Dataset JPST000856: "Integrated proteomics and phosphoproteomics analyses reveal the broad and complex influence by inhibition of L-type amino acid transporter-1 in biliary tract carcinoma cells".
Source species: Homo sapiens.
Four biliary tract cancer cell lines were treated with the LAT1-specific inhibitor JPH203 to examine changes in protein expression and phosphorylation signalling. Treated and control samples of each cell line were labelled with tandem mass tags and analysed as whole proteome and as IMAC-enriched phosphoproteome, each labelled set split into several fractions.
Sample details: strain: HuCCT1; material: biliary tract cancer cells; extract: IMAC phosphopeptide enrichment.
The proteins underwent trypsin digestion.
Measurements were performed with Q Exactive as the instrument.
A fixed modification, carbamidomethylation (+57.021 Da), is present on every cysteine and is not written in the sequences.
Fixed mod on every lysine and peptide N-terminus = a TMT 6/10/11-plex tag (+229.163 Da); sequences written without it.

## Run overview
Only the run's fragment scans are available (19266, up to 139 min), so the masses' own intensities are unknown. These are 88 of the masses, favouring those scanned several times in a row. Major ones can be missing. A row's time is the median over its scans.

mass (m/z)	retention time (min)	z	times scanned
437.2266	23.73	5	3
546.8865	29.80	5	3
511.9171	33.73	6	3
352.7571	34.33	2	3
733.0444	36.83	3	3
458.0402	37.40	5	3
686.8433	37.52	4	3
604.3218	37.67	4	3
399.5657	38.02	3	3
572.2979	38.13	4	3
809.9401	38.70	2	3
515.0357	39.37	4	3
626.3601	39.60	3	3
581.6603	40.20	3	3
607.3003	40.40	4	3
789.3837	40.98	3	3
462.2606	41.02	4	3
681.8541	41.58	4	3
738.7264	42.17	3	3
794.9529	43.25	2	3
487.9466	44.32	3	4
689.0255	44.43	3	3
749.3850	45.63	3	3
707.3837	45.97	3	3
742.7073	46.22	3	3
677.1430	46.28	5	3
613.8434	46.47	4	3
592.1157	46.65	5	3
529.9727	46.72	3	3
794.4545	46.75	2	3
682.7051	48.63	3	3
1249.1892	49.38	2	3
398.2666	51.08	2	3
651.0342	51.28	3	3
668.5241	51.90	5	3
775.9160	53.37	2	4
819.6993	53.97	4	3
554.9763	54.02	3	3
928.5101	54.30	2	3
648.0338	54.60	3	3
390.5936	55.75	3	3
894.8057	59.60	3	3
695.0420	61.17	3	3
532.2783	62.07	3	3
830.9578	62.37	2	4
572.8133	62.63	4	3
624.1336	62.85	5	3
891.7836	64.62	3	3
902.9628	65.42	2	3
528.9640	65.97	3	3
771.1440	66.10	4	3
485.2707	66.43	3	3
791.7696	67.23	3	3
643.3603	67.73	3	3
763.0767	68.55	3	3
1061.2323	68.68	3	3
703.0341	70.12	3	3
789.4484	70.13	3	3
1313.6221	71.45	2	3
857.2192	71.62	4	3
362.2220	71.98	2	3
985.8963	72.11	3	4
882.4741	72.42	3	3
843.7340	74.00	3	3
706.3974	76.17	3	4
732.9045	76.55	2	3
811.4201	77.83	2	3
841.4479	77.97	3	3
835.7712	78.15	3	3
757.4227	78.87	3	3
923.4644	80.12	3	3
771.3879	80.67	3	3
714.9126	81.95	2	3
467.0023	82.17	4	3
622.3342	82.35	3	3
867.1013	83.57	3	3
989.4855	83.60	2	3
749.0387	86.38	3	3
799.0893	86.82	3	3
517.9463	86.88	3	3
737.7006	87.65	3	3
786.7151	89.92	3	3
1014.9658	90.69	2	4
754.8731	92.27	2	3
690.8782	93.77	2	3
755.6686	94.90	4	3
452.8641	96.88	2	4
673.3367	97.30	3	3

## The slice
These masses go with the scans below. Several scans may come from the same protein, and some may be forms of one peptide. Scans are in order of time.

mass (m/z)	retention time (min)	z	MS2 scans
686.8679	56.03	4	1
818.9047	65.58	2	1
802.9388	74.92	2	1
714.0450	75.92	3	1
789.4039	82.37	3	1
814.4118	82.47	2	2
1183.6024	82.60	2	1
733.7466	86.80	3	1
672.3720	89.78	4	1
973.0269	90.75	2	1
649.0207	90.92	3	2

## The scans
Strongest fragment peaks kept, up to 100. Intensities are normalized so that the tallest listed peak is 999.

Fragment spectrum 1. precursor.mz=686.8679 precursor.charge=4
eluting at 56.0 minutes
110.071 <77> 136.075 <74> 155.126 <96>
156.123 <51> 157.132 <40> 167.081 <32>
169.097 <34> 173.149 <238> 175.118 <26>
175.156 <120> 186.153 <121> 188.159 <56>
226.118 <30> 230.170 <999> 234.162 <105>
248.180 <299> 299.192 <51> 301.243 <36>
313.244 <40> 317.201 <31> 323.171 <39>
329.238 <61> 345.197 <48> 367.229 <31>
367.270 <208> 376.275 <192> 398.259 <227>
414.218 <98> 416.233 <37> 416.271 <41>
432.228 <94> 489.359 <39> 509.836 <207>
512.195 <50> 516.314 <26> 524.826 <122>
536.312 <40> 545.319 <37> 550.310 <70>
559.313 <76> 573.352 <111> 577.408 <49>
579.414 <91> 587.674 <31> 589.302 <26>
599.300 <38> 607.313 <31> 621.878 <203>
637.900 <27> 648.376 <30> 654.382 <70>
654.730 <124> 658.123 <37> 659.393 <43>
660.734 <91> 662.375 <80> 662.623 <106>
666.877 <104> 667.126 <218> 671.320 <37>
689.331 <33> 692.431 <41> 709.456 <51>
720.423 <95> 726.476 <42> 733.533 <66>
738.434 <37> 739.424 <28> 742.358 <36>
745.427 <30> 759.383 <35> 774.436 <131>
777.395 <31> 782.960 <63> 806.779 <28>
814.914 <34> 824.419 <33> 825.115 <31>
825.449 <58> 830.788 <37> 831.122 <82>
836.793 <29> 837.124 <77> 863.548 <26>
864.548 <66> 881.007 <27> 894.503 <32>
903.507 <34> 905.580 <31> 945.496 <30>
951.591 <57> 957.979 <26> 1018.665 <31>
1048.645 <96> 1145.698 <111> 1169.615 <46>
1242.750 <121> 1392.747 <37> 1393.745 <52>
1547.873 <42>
Top candidate: S[Phospho]DQEAKPSTEDLGDKK
ID confidence: secure, 98%
Close rivals: nothing close
Source protein: Small ubiquitin-related modifier 1 (SUMO1, P63165)
Matched peaks:
376.275,y1 +K
733.533,y2 +K
367.270,y2^2
905.580,y4 +GD
1018.665,y5 +L
509.836,y5^2
1547.873,y10
774.436,y10^2
659.393,y12^3 +AK
512.195,b2 +S[Phospho]D
599.300,b6^2
416.271,y3-17^2
414.218,b2-98
671.320,b4-98
742.358,b5-98
550.310,b6-98^2
814.914,b11-98^2
662.375,precursor-98^4
230.170,whole tag
662.623,precursor-98^4 iso1

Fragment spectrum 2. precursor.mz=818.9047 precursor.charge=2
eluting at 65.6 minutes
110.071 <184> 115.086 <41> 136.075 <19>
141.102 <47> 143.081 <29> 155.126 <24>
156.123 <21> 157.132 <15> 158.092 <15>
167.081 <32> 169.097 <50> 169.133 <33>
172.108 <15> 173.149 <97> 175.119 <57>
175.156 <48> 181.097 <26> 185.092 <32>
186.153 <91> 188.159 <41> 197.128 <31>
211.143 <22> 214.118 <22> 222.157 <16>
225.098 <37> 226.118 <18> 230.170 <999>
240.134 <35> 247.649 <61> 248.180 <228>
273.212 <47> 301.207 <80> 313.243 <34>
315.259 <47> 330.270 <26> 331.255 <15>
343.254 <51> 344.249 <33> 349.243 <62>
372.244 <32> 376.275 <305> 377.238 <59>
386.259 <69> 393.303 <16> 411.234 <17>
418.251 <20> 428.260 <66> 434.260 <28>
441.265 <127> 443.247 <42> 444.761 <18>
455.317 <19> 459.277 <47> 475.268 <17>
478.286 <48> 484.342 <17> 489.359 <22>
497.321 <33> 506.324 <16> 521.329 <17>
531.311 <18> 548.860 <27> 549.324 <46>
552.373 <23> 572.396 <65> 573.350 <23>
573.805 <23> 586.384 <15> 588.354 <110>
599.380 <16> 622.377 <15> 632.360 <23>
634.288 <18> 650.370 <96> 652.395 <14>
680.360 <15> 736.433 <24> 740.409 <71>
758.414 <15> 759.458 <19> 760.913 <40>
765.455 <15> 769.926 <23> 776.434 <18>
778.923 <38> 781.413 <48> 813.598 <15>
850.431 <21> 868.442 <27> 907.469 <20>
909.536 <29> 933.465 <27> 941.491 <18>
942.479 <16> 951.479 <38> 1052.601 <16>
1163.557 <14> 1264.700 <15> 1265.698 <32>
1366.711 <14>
Top candidate: FTATMST[Phospho]PDK
ID confidence: probable, 95%
Close rivals: nothing close
Source protein: Protein lin-9 homolog (LIN9, Q5TKA1)
Matched peaks:
376.275,y1 +K
588.354,y3 +PD
377.238,b1 +F
478.286,b2 +T
549.324,b3 +A
650.370,b4 +T
781.413,b5 +M
868.442,b6 +S
531.311,b3-18
632.360,b4-18
850.431,b6-18
951.479,b7-98
1163.557,b9-98
349.243,a1
521.329,a3
622.377,a4
230.170,whole tag

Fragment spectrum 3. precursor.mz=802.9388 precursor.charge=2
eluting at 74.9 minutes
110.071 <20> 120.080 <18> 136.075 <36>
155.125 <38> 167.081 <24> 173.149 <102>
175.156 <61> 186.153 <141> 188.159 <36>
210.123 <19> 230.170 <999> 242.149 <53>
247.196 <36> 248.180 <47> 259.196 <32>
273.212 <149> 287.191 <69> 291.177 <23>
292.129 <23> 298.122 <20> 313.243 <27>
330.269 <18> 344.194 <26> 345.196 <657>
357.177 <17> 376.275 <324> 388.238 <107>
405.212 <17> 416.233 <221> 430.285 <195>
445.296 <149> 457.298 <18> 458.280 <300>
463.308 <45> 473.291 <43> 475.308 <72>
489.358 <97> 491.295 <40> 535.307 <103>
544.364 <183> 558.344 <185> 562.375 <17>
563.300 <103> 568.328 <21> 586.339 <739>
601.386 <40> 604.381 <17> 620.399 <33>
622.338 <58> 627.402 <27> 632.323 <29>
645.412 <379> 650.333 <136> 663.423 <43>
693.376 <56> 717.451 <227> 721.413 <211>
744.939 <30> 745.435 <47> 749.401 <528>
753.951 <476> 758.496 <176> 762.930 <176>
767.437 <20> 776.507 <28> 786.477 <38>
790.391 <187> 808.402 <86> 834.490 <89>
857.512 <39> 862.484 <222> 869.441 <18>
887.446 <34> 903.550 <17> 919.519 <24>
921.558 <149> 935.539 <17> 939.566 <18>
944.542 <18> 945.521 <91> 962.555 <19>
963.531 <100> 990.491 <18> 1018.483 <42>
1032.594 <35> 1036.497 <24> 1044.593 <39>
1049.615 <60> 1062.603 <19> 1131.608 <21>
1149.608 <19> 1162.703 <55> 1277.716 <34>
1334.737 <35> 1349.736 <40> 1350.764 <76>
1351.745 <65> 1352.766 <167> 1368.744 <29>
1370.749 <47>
Top candidate: DLQYITVS[Phospho]K
ID confidence: probable, 95%
Close rivals: nothing close
Source protein: Afadin (AFDN, P55196)
Matched peaks:
376.275,y1 +K
345.196,b1 +D
458.280,b2 +L
586.339,b3 +Q
749.401,b4 +Y
862.484,b5 +I
963.531,b6 +T
1062.603,b7 +V
445.296,y2-98
544.364,y3-98
645.412,y4-98
758.496,y5-98
921.558,y6-98
1049.615,y7-98
1162.703,y8-98
568.328,b3-18
945.521,b6-18
1044.593,b7-18
430.285,a2
558.344,a3
834.490,a5
935.539,a6
753.951,precursor-98^2
242.149,internal LQ
292.129,internal QY
405.212,internal LQY
136.075,imm Y
230.170,whole tag

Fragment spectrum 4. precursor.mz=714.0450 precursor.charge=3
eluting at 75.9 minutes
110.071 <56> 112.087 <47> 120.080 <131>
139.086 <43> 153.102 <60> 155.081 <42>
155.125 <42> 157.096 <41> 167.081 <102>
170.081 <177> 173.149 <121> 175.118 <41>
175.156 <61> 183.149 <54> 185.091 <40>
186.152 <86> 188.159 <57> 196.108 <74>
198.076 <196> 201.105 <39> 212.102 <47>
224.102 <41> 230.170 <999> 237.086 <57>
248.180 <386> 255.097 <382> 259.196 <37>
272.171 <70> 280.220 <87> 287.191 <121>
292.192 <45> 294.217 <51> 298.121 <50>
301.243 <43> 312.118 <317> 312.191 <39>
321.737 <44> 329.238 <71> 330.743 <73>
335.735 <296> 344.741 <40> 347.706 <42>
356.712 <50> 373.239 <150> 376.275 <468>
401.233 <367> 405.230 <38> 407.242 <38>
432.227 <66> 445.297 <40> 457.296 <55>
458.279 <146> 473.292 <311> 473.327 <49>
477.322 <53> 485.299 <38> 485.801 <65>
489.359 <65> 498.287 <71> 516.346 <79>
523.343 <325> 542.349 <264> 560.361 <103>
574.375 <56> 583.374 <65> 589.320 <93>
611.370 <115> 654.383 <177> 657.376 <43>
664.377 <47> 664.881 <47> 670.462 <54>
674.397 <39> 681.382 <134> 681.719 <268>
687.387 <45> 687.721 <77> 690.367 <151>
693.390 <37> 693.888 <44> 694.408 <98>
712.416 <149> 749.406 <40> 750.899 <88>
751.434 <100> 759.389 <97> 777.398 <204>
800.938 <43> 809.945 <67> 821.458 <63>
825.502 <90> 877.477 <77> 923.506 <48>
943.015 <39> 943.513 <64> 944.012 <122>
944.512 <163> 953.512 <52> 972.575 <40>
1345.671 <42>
Top candidate: GNPITIFQERDPS[Phospho]K
ID confidence: secure, 99%
Close rivals: nothing close
Source protein: Glyceraldehyde-3-phosphate dehydrogenase (GAPDH, P04406)
Matched peaks:
376.275,y1 +K
287.191,b1 +G
401.233,b2 +N
498.287,b3 +P
611.370,b4 +I
712.416,b5 +T
825.502,b6 +I
972.575,b7 +F
693.390,b10^2 +QER
750.899,b11^2 +D
445.297,y2-98
542.349,y3-98
657.376,y4-98
407.242,y5-98^2
821.458,y12-98^2
694.408,b5-18
259.196,a1
373.239,a2
583.374,a4
681.382,precursor-98^3
312.191,internal PIT
112.087,imm R-17
120.080,imm F
230.170,whole tag
681.719,precursor-98^3 iso1
693.888,b10^2 iso1

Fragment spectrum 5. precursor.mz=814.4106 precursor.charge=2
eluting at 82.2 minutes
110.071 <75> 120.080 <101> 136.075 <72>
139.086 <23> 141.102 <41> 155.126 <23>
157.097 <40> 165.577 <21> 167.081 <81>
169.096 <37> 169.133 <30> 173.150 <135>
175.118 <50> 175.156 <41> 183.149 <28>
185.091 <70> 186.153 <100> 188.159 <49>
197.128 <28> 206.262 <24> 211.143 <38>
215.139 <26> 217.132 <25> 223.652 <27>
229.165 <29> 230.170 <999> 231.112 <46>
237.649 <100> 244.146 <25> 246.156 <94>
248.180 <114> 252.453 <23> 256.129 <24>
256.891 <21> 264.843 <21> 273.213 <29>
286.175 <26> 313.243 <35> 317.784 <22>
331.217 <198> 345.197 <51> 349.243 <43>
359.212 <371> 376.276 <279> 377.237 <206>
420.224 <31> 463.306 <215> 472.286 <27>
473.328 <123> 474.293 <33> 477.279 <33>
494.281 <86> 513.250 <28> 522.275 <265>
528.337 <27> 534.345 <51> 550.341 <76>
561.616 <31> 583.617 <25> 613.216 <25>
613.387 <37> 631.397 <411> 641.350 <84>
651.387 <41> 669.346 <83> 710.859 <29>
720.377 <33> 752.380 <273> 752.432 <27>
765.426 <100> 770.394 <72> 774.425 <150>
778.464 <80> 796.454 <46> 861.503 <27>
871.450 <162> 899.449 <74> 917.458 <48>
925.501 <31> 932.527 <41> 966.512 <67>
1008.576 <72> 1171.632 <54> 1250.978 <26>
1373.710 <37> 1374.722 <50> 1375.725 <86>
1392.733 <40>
Top candidate: EYFT[Phospho]FPASK
ID confidence: secure, 99%
Close rivals: nothing close
Source protein: Afadin (AFDN, P55196)
Matched peaks:
376.276,y1 +K
463.306,y2 +S
534.345,y3 +A
631.397,y4 +P
778.464,y5 +F
359.212,b1 +E
522.275,b2 +Y
669.346,b3 +F
613.387,y4-18
861.503,y6-98
1008.576,y7-98
1171.632,y8-98
752.380,b4-98
899.449,b5-98
331.217,a1
494.281,a2
641.350,a3
765.426,precursor-98^2
141.102,internal PA-28
169.096,internal PA
256.129,internal PAS
120.080,imm F
136.075,imm Y
230.170,whole tag

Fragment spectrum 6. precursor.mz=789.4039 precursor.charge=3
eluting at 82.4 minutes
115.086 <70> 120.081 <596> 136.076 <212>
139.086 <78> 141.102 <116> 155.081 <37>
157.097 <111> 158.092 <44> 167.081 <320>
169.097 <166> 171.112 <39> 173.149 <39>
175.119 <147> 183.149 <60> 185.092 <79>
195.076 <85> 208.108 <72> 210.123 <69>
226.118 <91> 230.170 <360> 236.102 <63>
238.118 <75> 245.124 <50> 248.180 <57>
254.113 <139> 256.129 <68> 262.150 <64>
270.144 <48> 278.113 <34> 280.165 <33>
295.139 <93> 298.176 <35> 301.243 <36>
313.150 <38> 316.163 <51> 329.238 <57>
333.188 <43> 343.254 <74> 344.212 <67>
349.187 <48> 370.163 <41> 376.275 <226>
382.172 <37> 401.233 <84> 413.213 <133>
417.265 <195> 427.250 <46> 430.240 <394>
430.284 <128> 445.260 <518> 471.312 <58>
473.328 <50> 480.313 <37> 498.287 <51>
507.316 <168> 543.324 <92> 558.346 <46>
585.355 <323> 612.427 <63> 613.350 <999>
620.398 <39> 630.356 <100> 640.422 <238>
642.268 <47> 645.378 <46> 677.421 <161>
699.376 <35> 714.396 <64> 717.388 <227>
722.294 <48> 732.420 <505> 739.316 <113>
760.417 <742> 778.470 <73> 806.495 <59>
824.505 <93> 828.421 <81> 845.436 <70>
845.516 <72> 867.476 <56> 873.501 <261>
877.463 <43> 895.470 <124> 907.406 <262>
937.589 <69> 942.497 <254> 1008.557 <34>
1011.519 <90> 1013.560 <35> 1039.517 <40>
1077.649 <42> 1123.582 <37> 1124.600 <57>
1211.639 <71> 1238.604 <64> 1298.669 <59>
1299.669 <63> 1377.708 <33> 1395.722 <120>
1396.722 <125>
Top candidate: GGTPAFLPSSLS[Phospho]PQSSLPASR
ID confidence: probable, 95%
Close rivals: nothing close
Source protein: PDZ and LIM domain protein 2 (PDLIM2, Q96JY6)
Matched peaks:
175.119,y1 +R
262.150,y2 +S
333.188,y3 +A
430.240,y4 +P
543.324,y5 +L
630.356,y6 +S
717.388,y7 +S
942.497,y9 +PQ
344.212,b2 +GG
445.260,b3 +T
613.350,b5 +PA
760.417,b6 +F
873.501,b7 +L
158.092,y1-17
245.124,y2-17
316.163,y3-17
413.213,y4-17
699.376,y7-18
828.421,y8-17
1011.519,y10-98
1124.600,y11-98
1211.639,y12-98
1298.669,y13-98
1395.722,y14-98
427.250,b3-18
417.265,a3
585.355,a5
732.420,a6
141.102,internal PA-28
157.097,internal PS-28
167.081,internal PS-18
169.097,internal PA
185.092,internal PS
226.118,internal PQ
238.118,internal GTP-18
256.129,internal GTP
270.144,internal TPA
280.165,internal LPS-18
295.139,internal PQS-18
298.176,internal LPS
313.150,internal PQS
120.081,imm F
230.170,whole tag
1299.669,y13-98 iso1
1396.722,y14-98 iso1

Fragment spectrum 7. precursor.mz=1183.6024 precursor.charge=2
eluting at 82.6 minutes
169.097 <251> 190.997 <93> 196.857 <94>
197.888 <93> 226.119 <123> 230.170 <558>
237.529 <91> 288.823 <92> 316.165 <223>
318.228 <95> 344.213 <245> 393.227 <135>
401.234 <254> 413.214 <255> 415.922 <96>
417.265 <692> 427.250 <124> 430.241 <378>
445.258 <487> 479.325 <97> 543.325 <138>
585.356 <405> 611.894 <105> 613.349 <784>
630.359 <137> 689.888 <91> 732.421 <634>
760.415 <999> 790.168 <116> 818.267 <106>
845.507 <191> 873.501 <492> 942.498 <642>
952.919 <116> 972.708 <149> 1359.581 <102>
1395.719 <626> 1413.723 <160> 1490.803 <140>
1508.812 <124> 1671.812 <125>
Same neutral mass as scan 6, at another charge and at about the same time. Shared peaks include scan 6's b3, b5, b6, b7, y4, y5, y6 and y9.
Top candidate: GGTPAFLPSSLS[Phospho]PQSSLPASR
ID confidence: uncertain, 60%
Close rivals: GGTPAFLPSS[Phospho]LSPQSSLPASR [outside chance, 15%]; GGTPAFLPS[Phospho]SLSPQSSLPASR [outside chance, 15%]
Positional isomers that this scan does not fully resolve.
Source protein: PDZ and LIM domain protein 2 (PDLIM2, Q96JY6)
Matched peaks (top candidate):
430.241,y4
543.325,y5 +L
630.359,y6 +S
942.498,y9 +PQS
344.213,b2 +GG
445.258,b3 +T
613.349,b5 +PA
760.415,b6 +F
873.501,b7 +L
316.165,y3-17
413.214,y4-17
1395.719,y14-98
1508.812,y15-98
427.250,b3-18
417.265,a3
585.356,a5
732.421,a6
845.507,a7
169.097,internal PA
226.119,internal PQ
230.170,whole tag

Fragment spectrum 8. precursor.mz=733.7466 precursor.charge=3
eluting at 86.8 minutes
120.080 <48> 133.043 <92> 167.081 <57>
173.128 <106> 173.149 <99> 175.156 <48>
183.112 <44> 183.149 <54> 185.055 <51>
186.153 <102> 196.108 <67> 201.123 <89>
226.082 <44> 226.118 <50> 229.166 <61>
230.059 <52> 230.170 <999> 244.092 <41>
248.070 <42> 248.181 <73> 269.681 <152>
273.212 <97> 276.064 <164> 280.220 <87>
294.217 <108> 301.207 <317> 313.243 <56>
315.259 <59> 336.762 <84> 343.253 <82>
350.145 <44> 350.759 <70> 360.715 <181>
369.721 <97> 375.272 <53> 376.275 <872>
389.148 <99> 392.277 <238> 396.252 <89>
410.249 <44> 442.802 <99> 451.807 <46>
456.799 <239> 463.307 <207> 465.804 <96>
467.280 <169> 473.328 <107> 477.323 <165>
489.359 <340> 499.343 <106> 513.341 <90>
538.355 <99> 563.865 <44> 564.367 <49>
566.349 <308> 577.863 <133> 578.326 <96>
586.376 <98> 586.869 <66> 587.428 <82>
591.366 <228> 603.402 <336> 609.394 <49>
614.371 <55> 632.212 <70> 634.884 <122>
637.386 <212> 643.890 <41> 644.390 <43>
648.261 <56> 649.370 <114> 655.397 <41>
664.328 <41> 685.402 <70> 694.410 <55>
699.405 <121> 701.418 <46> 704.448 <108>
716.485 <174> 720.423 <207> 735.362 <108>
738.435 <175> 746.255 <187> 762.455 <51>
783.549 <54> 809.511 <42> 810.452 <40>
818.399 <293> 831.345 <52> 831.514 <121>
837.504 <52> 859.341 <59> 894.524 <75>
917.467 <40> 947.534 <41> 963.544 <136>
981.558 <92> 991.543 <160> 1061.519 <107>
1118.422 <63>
Top candidate: KLT[Phospho]ELENELNTK
ID confidence: secure, 99%
Close rivals: nothing close
Source protein: Afadin (AFDN, P55196)
Matched peaks:
376.275,y1 +K
477.323,y2 +T
591.366,y3 +N
704.448,y4 +L
947.534,y6 +NE
587.428,b1 +K
294.217,b1^2
350.759,b2^2 +L
783.549,b3-98
392.277,b3-98^2
456.799,b4-98^2
513.341,b5-98^2
577.863,b6-98^2
634.884,b7-98^2
699.405,b8-98^2
230.170,whole tag

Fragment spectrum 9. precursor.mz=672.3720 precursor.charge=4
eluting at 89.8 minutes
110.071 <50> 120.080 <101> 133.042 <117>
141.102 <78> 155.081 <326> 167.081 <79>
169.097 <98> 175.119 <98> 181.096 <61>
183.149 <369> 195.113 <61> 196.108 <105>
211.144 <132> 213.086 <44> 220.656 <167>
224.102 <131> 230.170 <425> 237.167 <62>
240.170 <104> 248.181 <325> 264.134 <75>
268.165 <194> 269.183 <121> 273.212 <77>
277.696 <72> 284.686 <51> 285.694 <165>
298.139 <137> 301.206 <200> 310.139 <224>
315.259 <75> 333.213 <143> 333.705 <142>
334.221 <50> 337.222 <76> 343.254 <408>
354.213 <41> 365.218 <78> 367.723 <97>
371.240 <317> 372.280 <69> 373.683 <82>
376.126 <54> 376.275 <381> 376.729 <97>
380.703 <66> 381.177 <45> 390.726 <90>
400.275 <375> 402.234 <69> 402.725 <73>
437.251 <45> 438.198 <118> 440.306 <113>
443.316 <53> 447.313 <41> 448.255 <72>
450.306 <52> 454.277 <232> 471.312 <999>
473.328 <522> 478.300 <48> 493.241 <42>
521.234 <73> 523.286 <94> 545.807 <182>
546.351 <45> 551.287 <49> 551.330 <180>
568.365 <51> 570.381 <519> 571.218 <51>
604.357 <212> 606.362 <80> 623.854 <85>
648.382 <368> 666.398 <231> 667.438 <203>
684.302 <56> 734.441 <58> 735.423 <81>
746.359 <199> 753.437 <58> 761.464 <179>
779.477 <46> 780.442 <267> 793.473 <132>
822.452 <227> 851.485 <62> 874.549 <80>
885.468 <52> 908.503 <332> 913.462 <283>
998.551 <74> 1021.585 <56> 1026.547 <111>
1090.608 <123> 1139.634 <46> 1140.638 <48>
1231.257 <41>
Top candidate: unassigned

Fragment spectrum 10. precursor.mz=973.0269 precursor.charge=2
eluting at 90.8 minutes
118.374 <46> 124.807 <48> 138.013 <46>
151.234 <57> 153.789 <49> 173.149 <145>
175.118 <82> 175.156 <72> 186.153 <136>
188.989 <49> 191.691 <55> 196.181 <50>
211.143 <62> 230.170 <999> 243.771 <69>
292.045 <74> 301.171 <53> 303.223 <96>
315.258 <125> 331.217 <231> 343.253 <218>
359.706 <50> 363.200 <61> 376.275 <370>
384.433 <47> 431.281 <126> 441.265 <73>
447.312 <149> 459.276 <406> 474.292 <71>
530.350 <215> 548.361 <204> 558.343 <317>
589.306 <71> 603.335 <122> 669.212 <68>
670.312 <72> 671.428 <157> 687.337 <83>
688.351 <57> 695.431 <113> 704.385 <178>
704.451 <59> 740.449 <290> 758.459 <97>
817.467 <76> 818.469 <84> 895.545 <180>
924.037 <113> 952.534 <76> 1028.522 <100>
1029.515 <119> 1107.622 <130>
Top candidate: TQVLS[Phospho]PDSLFTAK
ID confidence: secure, 99%
Close rivals: nothing close
Source protein: Afadin (AFDN, P55196)
Matched peaks:
376.275,y1 +K
447.312,y2 +A
548.361,y3 +T
695.431,y4 +F
895.545,y6 +SL
1107.622,y8 +PD
331.217,b1 +T
459.276,b2 +Q
558.343,b3 +V
671.428,b4 +L
441.265,b2-18
740.449,b5-98
952.534,b7-98
303.223,a1
431.281,a2
530.350,a3
924.037,precursor-98^2
230.170,whole tag

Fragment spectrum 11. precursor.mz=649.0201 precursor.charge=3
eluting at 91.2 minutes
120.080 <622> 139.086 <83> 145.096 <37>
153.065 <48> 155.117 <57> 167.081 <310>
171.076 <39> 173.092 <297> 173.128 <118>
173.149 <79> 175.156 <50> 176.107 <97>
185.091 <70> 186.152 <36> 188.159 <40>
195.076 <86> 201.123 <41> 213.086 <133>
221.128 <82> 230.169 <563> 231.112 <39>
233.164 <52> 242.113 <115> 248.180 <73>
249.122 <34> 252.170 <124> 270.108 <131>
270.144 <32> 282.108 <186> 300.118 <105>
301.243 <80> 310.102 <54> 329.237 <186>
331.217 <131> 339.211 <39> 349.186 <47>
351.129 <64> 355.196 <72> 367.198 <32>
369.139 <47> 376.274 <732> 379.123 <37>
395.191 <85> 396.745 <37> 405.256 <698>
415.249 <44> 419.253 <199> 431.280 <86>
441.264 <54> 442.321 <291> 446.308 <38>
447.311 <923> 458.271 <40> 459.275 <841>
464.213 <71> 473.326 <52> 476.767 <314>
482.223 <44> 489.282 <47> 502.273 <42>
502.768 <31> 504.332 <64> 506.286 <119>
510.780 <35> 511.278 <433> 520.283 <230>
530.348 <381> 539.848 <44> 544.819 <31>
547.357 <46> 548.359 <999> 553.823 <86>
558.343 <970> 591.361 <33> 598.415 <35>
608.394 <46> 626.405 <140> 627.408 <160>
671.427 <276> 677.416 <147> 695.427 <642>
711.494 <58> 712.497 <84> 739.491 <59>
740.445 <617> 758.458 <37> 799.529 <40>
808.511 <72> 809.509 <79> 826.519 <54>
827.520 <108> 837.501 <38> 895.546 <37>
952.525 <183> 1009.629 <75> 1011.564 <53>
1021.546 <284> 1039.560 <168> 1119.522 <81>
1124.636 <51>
Same neutral mass as scan 10, at another charge and at about the same time. The peaks in common include that scan's b2, b3, b4, y1, y2, y3, y4 and y6.
Top candidate: TQVLS[Phospho]PDSLFTAK
ID confidence: secure, 99%
Close rivals: nothing close
Source protein: Afadin (AFDN, P55196)
Matched peaks:
376.274,y1 +K
447.311,y2 +A
548.359,y3 +T
695.427,y4 +F
808.511,y5 +L
895.546,y6 +S
331.217,b1 +T
459.275,b2 +Q
558.343,b3 +V
671.427,b4 +L
677.416,y4-18
339.211,y4-18^2
441.264,b2-18
740.445,b5-98
837.501,b6-98
952.525,b7-98
1039.560,b8-98
1119.522,b8-18
431.280,a2
530.348,a3
145.096,internal TA-28
173.092,internal TA
173.128,internal SL-28
185.091,internal PD-28
201.123,internal SL
213.086,internal PD
221.128,internal FT-28
231.112,internal FT-18
249.122,internal FT
282.108,internal PDS-18
300.118,internal PDS
120.080,imm F
230.169,whole tag

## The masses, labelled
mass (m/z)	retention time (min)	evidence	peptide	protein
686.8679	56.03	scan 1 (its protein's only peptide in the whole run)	S[Phospho]DQEAKPSTEDLGDKK	SUMO1 (rests on one peptide)
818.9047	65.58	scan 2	FTATMST[Phospho]PDK	LIN9
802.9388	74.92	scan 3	DLQYITVS[Phospho]K	AFDN
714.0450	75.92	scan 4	GNPITIFQERDPS[Phospho]K	GAPDH
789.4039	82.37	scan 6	GGTPAFLPSSLS[Phospho]PQSSLPASR	PDLIM2
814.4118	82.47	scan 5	EYFT[Phospho]FPASK	AFDN
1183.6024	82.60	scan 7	GGTPAFLPSSLS[Phospho]PQSSLPASR (site uncertain)	PDLIM2
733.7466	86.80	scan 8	KLT[Phospho]ELENELNTK	AFDN
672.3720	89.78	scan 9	unknown	-
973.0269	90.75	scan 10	TQVLS[Phospho]PDSLFTAK	AFDN
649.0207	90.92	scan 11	TQVLS[Phospho]PDSLFTAK	AFDN

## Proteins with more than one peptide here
- Scans 3, 5, 8, 10 and 11: 4 peptides of Afadin (AFDN, P55196). These scans cover residues 1229-1237, 1494-1502, 1717-1729 and 1813-1824 of its 1824 residues.